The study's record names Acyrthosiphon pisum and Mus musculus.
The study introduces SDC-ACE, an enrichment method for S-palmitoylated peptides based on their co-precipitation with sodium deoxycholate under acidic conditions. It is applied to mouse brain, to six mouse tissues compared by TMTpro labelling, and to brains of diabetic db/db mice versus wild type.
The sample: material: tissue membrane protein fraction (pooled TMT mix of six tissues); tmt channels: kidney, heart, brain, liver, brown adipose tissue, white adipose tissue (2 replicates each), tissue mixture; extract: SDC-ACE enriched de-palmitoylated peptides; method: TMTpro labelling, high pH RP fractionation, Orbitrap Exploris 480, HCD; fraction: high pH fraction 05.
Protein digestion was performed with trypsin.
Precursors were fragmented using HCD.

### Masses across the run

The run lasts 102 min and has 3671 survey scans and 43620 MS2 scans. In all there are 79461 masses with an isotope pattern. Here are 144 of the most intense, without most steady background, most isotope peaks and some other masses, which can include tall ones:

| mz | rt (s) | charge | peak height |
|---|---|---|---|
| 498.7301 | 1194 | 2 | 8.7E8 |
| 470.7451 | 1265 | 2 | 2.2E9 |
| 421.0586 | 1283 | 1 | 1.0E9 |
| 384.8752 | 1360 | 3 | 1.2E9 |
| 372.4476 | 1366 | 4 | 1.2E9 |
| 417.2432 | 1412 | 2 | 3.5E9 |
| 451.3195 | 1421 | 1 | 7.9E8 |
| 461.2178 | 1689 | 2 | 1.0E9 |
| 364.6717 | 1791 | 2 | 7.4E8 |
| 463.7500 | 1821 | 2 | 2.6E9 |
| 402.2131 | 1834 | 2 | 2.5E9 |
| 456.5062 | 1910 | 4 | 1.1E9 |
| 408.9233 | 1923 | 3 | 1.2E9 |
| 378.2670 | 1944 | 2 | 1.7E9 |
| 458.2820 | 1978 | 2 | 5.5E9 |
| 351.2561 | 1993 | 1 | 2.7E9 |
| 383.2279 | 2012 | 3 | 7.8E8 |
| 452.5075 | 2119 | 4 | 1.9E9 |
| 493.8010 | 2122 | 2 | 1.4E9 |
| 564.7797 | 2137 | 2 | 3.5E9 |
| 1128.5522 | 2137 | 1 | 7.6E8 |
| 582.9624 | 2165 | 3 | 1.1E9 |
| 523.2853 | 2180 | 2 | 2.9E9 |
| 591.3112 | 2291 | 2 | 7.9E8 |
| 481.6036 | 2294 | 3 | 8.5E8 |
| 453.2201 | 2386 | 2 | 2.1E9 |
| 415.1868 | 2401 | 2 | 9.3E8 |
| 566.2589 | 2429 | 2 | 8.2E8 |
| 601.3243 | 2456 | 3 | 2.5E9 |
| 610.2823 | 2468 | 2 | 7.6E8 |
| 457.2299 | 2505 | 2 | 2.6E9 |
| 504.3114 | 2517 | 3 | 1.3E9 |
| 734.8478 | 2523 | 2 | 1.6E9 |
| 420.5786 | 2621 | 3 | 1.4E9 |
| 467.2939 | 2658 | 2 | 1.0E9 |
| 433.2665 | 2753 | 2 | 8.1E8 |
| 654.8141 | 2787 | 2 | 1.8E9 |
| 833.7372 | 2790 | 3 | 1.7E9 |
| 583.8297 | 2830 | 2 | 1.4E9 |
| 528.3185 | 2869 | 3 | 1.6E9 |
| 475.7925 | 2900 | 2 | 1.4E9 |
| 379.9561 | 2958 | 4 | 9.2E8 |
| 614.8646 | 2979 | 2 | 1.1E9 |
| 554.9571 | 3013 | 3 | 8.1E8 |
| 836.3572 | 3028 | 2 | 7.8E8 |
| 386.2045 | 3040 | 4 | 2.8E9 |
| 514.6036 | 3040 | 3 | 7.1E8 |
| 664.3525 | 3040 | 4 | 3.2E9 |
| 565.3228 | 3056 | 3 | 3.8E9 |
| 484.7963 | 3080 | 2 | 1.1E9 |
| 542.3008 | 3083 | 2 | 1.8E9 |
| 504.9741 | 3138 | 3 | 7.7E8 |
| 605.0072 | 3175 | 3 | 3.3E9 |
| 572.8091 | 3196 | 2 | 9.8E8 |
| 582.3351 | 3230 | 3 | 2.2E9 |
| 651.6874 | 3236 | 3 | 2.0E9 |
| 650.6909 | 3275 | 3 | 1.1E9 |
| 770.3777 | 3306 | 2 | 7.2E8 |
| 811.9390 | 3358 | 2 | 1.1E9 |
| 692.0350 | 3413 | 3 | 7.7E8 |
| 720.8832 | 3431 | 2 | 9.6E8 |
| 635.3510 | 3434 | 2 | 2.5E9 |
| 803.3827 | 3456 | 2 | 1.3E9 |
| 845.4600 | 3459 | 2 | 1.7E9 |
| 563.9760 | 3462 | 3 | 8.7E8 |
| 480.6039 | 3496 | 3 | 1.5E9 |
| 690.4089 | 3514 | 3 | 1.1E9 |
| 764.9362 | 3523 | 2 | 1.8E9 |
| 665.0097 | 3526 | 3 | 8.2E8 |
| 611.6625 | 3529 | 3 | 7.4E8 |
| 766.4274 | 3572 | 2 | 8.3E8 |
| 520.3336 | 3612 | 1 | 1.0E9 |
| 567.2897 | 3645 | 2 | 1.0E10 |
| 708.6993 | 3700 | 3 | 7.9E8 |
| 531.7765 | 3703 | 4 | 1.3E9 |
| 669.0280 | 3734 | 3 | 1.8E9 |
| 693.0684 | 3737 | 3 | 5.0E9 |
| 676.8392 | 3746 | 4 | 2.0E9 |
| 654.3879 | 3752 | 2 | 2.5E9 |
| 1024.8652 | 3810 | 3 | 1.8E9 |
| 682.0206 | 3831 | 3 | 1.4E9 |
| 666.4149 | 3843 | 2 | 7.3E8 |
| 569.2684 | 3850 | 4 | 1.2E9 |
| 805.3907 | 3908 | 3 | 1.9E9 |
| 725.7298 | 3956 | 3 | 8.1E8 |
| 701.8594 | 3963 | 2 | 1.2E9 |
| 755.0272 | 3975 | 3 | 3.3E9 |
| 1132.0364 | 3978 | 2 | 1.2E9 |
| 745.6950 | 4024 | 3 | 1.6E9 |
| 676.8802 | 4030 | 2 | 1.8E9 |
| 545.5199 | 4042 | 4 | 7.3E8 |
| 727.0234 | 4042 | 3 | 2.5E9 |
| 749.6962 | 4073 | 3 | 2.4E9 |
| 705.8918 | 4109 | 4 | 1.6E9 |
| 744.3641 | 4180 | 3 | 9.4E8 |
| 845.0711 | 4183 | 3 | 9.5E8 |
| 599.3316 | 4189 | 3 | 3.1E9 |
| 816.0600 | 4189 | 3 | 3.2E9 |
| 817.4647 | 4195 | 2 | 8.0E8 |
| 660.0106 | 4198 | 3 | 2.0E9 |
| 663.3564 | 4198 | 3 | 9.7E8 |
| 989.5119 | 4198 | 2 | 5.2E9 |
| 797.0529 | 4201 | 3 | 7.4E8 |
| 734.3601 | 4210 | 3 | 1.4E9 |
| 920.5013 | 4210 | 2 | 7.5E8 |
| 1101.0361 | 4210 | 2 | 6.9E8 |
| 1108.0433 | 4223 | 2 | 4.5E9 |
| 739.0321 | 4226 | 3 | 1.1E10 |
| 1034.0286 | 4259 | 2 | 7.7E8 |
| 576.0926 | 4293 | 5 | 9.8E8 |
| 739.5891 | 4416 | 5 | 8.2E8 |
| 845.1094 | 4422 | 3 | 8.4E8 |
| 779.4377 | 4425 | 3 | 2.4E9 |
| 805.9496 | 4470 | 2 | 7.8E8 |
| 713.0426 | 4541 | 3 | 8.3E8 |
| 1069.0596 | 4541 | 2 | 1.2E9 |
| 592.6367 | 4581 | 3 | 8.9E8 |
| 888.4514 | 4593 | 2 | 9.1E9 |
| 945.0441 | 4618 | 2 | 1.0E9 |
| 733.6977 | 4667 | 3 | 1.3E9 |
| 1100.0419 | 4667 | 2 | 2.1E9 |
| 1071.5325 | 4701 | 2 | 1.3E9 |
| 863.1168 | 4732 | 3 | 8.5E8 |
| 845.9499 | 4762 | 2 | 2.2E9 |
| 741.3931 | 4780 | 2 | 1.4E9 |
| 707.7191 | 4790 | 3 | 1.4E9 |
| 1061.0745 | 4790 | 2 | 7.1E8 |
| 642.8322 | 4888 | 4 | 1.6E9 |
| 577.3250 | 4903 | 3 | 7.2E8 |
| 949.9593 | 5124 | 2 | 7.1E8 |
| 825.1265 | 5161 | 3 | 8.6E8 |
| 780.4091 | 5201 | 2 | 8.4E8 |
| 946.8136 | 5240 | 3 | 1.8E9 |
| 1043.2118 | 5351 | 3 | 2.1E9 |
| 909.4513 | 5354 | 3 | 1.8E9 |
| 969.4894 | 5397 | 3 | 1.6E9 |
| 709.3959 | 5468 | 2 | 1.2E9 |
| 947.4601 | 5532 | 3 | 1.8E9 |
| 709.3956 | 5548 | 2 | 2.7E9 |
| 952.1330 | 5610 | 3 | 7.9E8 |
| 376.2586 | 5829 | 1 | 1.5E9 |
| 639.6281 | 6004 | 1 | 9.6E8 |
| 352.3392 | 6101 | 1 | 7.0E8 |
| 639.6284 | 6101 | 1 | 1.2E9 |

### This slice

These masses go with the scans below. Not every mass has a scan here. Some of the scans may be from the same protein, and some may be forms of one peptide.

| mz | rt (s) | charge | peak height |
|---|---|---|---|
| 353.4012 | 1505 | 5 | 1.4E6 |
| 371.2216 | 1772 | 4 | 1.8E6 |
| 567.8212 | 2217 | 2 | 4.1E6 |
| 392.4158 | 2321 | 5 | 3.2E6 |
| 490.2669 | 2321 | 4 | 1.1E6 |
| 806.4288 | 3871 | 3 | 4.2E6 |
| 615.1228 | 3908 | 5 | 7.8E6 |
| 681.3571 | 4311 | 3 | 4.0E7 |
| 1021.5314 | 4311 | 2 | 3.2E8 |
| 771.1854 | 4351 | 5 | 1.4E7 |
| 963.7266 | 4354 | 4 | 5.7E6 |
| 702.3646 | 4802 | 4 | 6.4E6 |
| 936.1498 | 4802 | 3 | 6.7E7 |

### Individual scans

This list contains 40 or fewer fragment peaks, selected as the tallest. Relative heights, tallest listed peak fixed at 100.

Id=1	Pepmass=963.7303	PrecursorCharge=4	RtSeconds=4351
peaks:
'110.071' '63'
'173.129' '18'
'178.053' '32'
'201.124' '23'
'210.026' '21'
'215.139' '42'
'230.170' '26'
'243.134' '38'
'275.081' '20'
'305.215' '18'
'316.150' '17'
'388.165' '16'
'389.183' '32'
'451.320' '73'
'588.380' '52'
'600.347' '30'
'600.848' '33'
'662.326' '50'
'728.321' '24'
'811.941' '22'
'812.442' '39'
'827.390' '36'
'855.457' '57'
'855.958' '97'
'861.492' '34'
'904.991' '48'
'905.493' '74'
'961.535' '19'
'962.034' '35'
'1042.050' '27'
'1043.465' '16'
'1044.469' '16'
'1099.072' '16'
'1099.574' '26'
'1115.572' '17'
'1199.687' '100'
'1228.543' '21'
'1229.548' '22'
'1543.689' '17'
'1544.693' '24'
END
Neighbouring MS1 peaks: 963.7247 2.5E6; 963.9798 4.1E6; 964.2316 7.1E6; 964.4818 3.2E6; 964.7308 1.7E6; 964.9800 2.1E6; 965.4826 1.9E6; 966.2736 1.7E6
Candidates, best first:
1. IESSSSHVSEGQSLDLNC(+57.02)LVSGQTHPQISWHK(+304.21)	probable
Peak labels:
* 110.071 = imm. H
* 173.129 = int. SL-CO
* 201.124 = int. SL
* 215.139 = a2
* 243.134 = b2
* 275.081 = int. NC(+57.02)
* 305.215 = whole tag
* 316.150 = int. VSE
* 388.165 = int. LNC(+57.02)
* 451.320 = y1
* 588.380 = y2
* 600.347 = y7 2+
* 600.848 = y7 2+ 13C
* 728.321 = b7
* 811.941 = y11 2+
* 812.442 = y11 2+ 13C
* 827.390 = b8
* 855.457 = y12 2+
* 855.958 = y12 2+ 13C
* 861.492 = y4
* 904.991 = y13 2+
* 905.493 = y13 2+ 13C
* 961.535 = y14 2+
* 962.034 = y14 2+ 13C
* 1043.465 = b10
* 1044.469 = b10 13C
* 1199.687 = y7
* 1228.543 = b12
* 1229.548 = b12 13C
* 1543.689 = b15
* 1544.693 = b15 13C

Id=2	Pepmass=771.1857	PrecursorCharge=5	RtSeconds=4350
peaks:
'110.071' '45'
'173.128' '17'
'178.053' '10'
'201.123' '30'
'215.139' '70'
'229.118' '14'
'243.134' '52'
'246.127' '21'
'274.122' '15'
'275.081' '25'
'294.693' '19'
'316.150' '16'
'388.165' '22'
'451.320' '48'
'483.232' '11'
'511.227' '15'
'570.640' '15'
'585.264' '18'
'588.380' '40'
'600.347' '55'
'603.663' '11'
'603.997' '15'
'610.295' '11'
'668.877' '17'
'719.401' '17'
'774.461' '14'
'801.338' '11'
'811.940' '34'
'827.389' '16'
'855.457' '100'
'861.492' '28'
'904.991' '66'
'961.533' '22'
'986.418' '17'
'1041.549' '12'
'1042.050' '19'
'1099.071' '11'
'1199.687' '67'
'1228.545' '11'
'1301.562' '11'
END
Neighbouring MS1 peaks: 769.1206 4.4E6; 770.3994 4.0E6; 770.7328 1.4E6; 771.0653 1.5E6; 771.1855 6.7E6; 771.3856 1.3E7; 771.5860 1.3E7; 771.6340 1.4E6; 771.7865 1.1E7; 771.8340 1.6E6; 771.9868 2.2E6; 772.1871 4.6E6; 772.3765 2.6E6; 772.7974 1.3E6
The same neutral mass as scan 1, at another charge and at about the same time. The peaks in common include that scan's y2, y4, y7, y7 2+, y11 2+, y12 2+, y13 2+ and y14 2+.
Candidates, best first:
1. IESSSSHVSEGQSLDLNC(+57.02)LVSGQTHPQISWHK(+304.21)	probable
Peak labels:
* 110.071 = imm. H
* 173.128 = int. SL-CO
* 201.123 = int. SL
* 215.139 = a2
* 229.118 = int. LD
* 243.134 = b2
* 246.127 = int. C(+57.02)L-CO
* 274.122 = int. C(+57.02)L
* 275.081 = int. NC(+57.02)
* 294.693 = y2 2+
* 316.150 = int. VSE
* 388.165 = int. LNC(+57.02)
* 451.320 = y1
* 570.640 = y12 3+
* 588.380 = y2
* 600.347 = y7 2+
* 603.663 = y13 3+
* 603.997 = y13 3+ 13C
* 668.877 = y8 2+
* 719.401 = y9 2+
* 774.461 = y3
* 811.940 = y11 2+
* 827.389 = b8
* 855.457 = y12 2+
* 861.492 = y4
* 904.991 = y13 2+
* 961.533 = y14 2+
* 1041.549 = y15 2+
* 1042.050 = y15 2+ 13C
* 1199.687 = y7
* 1228.545 = b12

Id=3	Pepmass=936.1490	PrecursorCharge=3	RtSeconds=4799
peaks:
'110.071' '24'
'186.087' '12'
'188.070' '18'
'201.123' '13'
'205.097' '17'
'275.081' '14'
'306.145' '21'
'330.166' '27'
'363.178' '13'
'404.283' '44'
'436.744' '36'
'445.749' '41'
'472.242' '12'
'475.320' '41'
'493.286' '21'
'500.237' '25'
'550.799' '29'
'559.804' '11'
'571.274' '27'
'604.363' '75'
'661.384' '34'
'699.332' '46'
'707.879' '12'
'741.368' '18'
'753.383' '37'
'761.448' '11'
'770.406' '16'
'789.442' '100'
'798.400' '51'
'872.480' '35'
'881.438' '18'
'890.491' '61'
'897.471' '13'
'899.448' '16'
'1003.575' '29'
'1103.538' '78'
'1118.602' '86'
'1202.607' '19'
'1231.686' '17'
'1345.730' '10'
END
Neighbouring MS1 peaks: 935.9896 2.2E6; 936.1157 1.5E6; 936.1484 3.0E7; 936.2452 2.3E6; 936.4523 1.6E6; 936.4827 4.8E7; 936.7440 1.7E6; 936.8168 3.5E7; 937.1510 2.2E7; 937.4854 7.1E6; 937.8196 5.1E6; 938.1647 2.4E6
Candidates, best first:
1. (+304.21)-VAEGQTLDLNC(+57.02)VVPGHAHAQVTW	confident
Peak labels:
* 110.071 = imm. H
* 186.087 = int. GQ
* 201.123 = int. VT
* 205.097 = y1
* 275.081 = int. NC(+57.02)
* 306.145 = y2
* 330.166 = int. TLD
* 363.178 = int. PGHA
* 404.283 = b1
* 475.320 = b2
* 500.237 = int. PGHAH
* 571.274 = int. PGHAHA
* 604.363 = b3
* 661.384 = b4
* 741.368 = y6
* 761.448 = a5
* 789.442 = b5
* 872.480 = b6-H2O
* 890.491 = b6
* 1003.575 = b7
* 1103.538 = y10
* 1118.602 = b8
* 1202.607 = y11
* 1231.686 = b9
* 1345.730 = b10

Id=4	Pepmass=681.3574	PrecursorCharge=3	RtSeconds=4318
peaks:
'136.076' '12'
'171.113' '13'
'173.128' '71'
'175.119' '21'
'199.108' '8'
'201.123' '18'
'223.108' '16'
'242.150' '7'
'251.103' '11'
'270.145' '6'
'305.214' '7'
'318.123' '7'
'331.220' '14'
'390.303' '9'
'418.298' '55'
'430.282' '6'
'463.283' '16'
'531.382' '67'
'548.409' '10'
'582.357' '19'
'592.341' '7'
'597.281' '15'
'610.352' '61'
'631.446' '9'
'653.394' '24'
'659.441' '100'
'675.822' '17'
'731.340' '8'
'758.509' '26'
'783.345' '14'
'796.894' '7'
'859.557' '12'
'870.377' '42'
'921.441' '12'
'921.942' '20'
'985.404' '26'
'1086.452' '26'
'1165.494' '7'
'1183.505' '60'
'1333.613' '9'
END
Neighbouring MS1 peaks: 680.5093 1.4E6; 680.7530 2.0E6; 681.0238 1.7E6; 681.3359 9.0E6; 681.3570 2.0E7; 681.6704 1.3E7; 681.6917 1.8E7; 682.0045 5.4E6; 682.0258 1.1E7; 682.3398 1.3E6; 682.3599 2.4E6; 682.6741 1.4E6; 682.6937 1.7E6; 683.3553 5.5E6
Candidates, best first:
1. (+304.21)-LLQVTPTDSGEYVC(+57.02)R	confident
Peak labels:
* 136.076 = imm. Y
* 171.113 = int. TP-CO
* 173.128 = int. VT-CO
* 175.119 = y1
* 199.108 = int. TP
* 201.123 = int. VT
* 242.150 = int. LQ
* 305.214 = whole tag
* 318.123 = y2-NH3
* 390.303 = a1
* 418.298 = b1
* 531.382 = b2
* 597.281 = y4
* 631.446 = a3
* 659.441 = b3
* 758.509 = b4
* 783.345 = y6
* 859.557 = b5
* 870.377 = y7
* 985.404 = y8
* 1086.452 = y9
* 1165.494 = y10-H2O
* 1183.505 = y10

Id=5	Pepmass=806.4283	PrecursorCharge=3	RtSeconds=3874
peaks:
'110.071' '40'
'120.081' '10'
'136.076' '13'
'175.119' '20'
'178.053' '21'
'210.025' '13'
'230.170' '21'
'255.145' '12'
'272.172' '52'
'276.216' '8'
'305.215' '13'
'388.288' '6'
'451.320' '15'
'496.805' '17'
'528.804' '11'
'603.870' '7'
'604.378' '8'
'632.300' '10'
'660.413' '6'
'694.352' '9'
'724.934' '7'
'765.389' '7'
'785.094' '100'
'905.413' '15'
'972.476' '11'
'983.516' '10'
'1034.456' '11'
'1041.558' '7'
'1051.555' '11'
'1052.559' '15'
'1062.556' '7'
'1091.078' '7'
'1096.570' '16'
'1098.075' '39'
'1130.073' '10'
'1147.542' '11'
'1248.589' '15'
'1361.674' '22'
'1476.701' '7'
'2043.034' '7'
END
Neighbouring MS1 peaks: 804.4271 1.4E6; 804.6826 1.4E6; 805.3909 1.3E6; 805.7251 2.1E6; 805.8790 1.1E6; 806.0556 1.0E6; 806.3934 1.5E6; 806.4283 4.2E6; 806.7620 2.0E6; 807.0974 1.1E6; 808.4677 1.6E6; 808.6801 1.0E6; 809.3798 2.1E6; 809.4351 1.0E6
Candidates, best first:
1. (+304.21)-M(+15.99)GK(+304.21)DITLEC(+57.02)ISSGEPR	confident
Peak labels:
* 175.119 = y1
* 255.145 = y2-NH3
* 272.172 = y2
* 305.215 = whole tag
* 528.804 = b4 2+
* 632.300 = y6
* 785.094 = precursor-CH4SO 3+
* 905.413 = y8
* 983.516 = y15 2+
* 1034.456 = y9
* 1147.542 = y10
* 1248.589 = y11
* 1361.674 = y12
* 1476.701 = y13

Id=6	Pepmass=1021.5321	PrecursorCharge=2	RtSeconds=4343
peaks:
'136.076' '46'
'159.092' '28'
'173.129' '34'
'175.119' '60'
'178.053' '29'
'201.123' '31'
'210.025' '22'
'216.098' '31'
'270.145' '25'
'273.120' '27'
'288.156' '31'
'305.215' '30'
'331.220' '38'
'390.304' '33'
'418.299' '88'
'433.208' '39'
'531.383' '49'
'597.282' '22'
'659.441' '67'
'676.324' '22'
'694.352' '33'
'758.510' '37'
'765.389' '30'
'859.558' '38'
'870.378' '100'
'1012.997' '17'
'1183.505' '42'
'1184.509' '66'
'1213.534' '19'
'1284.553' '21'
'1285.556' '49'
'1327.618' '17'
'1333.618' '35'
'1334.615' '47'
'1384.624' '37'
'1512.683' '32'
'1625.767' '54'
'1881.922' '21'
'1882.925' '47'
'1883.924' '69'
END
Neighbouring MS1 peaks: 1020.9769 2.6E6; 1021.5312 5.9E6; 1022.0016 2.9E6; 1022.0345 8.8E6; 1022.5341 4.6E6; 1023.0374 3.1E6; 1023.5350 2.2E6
Same neutral mass as scan 4, at another charge and at about the same time. The peaks in common include that scan's b2, b3, b4, b5, y1, y4, y7 and y10.
Candidates, best first:
1. (+304.21)-LLQVTPTDSGEYVC(+57.02)R	confident
Peak labels:
* 136.076 = imm. Y
* 175.119 = y1
* 305.215 = whole tag
* 390.304 = a1
* 418.299 = b1
* 531.383 = b2
* 597.282 = y4
* 659.441 = b3
* 758.510 = b4
* 859.558 = b5
* 870.378 = y7
* 1183.505 = y10
* 1284.553 = y11

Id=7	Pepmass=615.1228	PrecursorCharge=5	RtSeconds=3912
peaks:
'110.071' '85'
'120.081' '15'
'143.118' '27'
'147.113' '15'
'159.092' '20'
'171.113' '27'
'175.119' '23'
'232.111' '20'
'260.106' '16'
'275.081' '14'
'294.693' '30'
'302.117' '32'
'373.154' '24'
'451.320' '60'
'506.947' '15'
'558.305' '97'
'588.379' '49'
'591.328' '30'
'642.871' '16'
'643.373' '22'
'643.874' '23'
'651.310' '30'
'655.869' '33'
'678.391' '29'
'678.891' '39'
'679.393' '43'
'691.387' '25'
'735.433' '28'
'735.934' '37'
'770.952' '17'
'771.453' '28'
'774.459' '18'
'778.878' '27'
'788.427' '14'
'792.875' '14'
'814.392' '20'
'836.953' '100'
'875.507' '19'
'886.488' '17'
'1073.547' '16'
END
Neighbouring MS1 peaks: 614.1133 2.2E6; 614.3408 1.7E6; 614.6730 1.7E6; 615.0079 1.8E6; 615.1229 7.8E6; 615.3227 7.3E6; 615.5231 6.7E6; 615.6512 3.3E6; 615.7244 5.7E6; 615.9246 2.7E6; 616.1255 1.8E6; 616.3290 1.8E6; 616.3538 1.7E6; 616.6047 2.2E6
Candidates, best first:
1. VAEGQTLDLNC(+57.02)VVPGHAHAQVTWHK(+304.21)	confident
Peak labels:
* 110.071 = imm. H
* 143.118 = a2
* 159.092 = imm. W
* 171.113 = b2
* 232.111 = int. C(+57.02)V-CO
* 260.106 = int. C(+57.02)V
* 275.081 = int. NC(+57.02)
* 294.693 = y2 2+
* 451.320 = y1
* 506.947 = y10 3+
* 558.305 = y12 3+
* 588.379 = y2
* 591.328 = y13 3+
* 655.869 = y8 2+
* 691.387 = y9 2+
* 774.459 = y3
* 788.427 = y11 2+
* 814.392 = b8
* 836.953 = y12 2+
* 875.507 = y4
* 886.488 = y13 2+

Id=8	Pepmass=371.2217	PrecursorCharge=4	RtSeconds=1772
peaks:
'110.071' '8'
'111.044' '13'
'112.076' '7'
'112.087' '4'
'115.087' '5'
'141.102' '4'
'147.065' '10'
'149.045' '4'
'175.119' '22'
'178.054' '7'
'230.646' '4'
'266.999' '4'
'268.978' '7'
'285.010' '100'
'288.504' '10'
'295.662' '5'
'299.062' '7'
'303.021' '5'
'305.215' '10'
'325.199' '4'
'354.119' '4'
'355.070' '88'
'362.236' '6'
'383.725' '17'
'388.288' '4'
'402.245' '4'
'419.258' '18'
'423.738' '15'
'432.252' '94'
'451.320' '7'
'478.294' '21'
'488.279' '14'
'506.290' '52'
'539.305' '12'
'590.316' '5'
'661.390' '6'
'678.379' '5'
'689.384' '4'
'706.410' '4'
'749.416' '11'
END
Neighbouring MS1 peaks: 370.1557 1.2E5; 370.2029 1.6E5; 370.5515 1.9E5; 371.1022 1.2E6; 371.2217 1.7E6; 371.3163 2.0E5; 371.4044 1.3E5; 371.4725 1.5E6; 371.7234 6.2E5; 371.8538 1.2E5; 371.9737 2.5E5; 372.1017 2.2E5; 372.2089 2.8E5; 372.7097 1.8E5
Candidates, best first:
1. (+304.21)-GGSLPARHQVR	confident
Peak labels:
* 110.071 = imm. H
* 112.087 = imm. R-NH3
* 175.119 = y1
* 288.504 = y7 3+
* 305.215 = whole tag
* 325.199 = int. PAR
* 362.236 = b1
* 383.725 = y6 2+
* 402.245 = y3
* 419.258 = b2
* 423.738 = y7-NH3 2+
* 432.252 = y7 2+
* 478.294 = a3
* 488.279 = b3-H2O
* 506.290 = b3
* 539.305 = y4
* 590.316 = int. PARHQ
* 678.379 = y5-NH3
* 689.384 = int. PARHQV
* 749.416 = y6-NH3

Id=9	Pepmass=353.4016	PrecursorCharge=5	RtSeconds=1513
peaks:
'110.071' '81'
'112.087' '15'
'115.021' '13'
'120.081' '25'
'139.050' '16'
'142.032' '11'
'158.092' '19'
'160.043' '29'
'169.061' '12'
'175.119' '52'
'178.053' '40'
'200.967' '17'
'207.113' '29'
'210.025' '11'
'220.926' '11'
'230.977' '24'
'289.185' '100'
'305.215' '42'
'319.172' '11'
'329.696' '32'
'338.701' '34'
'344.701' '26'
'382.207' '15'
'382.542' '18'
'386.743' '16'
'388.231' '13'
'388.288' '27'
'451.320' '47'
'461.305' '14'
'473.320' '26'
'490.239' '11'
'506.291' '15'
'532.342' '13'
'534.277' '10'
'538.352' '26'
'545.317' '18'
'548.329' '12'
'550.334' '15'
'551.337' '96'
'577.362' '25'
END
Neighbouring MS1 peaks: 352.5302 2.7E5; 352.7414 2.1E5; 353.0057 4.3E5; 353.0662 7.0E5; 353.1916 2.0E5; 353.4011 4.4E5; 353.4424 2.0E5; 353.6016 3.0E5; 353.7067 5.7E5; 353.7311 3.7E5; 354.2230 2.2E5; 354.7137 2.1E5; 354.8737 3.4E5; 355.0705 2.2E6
Candidates, best first:
1. (+304.21)-GGSLPARHQVHGSR	probable
Peak labels:
* 110.071 = imm. H
* 112.087 = imm. R-NH3
* 158.092 = y1-NH3
* 175.119 = y1
* 305.215 = whole tag
* 319.172 = y3
* 382.207 = y10 3+
* 382.542 = y10 3+ 13C
* 506.291 = b3

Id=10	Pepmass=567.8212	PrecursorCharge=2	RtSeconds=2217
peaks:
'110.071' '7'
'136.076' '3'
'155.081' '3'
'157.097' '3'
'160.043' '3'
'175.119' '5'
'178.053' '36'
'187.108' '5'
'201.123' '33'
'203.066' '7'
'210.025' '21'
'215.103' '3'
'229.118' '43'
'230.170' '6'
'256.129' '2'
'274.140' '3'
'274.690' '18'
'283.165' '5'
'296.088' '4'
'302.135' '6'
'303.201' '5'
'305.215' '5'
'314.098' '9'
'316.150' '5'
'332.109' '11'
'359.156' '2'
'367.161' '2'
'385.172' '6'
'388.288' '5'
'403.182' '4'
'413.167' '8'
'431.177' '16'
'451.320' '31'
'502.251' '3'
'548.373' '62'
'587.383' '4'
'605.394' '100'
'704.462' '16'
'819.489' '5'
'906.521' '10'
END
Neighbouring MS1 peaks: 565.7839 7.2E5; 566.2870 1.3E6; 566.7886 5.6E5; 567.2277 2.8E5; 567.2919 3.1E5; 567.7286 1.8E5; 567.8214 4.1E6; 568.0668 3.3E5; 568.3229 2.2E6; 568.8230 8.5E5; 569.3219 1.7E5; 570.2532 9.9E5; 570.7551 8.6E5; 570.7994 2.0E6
Candidates, best first:
1. VESDVGPK(+304.21)	confident
Peak labels:
* 155.081 = int. GP
* 157.097 = int. VG
* 187.108 = int. DV-CO
* 201.123 = a2
* 203.066 = int. SD
* 215.103 = int. DV
* 229.118 = b2
* 302.135 = int. SDV
* 305.215 = whole tag
* 314.098 = int. ESD-H2O
* 316.150 = b3
* 332.109 = int. ESD
* 359.156 = int. SDVG
* 403.182 = a4
* 413.167 = b4-H2O
* 431.177 = b4
* 451.320 = y1
* 548.373 = y2
* 587.383 = y3-H2O
* 605.394 = y3
* 704.462 = y4
* 819.489 = y5
* 906.521 = y6

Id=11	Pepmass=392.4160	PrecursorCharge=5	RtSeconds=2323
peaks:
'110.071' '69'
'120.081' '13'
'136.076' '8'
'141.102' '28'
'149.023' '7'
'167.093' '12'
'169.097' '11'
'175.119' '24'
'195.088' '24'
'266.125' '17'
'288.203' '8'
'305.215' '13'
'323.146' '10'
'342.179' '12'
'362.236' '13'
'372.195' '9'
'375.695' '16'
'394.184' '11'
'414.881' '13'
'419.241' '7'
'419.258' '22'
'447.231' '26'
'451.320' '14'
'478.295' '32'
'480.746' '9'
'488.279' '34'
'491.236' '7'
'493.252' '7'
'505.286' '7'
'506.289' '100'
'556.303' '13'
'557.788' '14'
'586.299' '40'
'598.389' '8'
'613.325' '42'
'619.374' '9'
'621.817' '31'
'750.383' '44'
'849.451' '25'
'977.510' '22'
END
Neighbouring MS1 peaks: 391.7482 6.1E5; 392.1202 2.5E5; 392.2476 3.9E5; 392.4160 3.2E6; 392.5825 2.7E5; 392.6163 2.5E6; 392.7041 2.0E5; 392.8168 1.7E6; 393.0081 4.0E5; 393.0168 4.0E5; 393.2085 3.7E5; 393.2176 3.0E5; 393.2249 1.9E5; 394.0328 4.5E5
Candidates, best first:
1. (+304.21)-GGSLPAGHQVHGHMLR	confident
Peak labels:
* 110.071 = imm. H
* 141.102 = int. PA-CO
* 167.093 = int. GH-CO
* 169.097 = int. PA
* 175.119 = y1
* 195.088 = int. GH
* 266.125 = int. HQ
* 288.203 = y2
* 305.215 = whole tag
* 323.146 = int. GHQ
* 362.236 = b1
* 372.195 = y9 3+
* 375.695 = y6 2+
* 394.184 = int. AGHQ
* 414.881 = y11 3+
* 419.241 = y3
* 419.258 = b2
* 447.231 = y12 3+
* 478.295 = a3
* 480.746 = y8-NH3 2+
* 488.279 = b3-H2O
* 491.236 = int. PAGHQ
* 506.289 = b3
* 556.303 = y4
* 557.788 = y9 2+
* 586.299 = y10 2+
* 613.325 = y5
* 619.374 = b4
* 621.817 = y11 2+
* 750.383 = y6
* 849.451 = y7
* 977.510 = y8

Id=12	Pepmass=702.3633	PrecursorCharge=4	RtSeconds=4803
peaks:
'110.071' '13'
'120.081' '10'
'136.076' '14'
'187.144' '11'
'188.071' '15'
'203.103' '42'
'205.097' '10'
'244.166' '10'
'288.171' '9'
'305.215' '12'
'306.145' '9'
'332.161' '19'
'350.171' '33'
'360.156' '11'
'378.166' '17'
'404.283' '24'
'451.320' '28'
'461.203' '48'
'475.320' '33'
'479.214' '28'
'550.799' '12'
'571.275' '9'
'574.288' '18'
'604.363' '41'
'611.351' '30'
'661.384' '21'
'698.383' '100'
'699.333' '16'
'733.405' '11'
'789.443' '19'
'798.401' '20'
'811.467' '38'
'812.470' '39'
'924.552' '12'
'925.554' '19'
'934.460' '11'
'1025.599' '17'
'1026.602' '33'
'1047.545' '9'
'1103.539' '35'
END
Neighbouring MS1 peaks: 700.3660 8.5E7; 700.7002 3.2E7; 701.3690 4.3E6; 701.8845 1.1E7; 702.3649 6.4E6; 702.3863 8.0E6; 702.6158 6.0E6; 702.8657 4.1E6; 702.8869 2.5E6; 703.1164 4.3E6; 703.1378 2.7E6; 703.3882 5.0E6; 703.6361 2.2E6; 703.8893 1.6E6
Same neutral mass as scan 3, in a different charge state and at about the same time. Shared peaks include that scan's b1, b2, b3, b4, b5, y1, y2 and y10.
Candidates, best first:
1. (+304.21)-VAEGQTLDLNC(+57.02)VVPGHAHAQVTW	probable
Peak labels:
* 110.071 = imm. H
* 205.097 = y1
* 305.215 = whole tag
* 306.145 = y2
* 404.283 = b1
* 475.320 = b2
* 571.275 = int. PGHAHA
* 604.363 = b3
* 661.384 = b4
* 789.443 = b5
* 1103.539 = y10

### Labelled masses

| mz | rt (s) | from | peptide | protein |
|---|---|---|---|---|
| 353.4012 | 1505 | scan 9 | (+304.21)-GGSLPARHQVHGSR | Hspg2 |
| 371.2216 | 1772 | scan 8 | (+304.21)-GGSLPARHQVR | Hspg2 |
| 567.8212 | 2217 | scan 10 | VESDVGPK(+304.21) | Hspg2 |
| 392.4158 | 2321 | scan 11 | (+304.21)-GGSLPAGHQVHGHMLR | Hspg2 |
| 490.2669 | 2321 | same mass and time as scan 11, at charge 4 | (+304.21)-GGSLPAGHQVHGHMLR | Hspg2 |
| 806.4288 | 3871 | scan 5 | (+304.21)-M(+15.99)GK(+304.21)DITLEC(+57.02)ISSGEPR | Hspg2 |
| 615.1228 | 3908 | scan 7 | VAEGQTLDLNC(+57.02)VVPGHAHAQVTWHK(+304.21) | Hspg2 |
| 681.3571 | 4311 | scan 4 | (+304.21)-LLQVTPTDSGEYVC(+57.02)R | Hspg2 |
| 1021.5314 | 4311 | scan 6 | (+304.21)-LLQVTPTDSGEYVC(+57.02)R | Hspg2 |
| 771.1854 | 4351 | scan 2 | IESSSSHVSEGQSLDLNC(+57.02)LVSGQTHPQISWHK(+304.21) | Hspg2 |
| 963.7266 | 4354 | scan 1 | IESSSSHVSEGQSLDLNC(+57.02)LVSGQTHPQISWHK(+304.21) | Hspg2 |
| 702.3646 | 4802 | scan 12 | (+304.21)-VAEGQTLDLNC(+57.02)VVPGHAHAQVTW | Hspg2 |
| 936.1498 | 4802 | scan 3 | (+304.21)-VAEGQTLDLNC(+57.02)VVPGHAHAQVTW | Hspg2 |

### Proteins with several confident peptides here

- Scans 1, 2, 3, 4, 5, 6, 7, 8, 9, 10, 11 and 12: 9 peptides of Basement membrane-specific heparan sulfate proteoglycan core protein (Hspg2, E9PZ16). These scans cover residues 2118-2125, 2282-2292, 2439-2470, 2472-2485, 2488-2502, 2736-2760, 2861-2876 and 3123-3138 of its 4383 residues.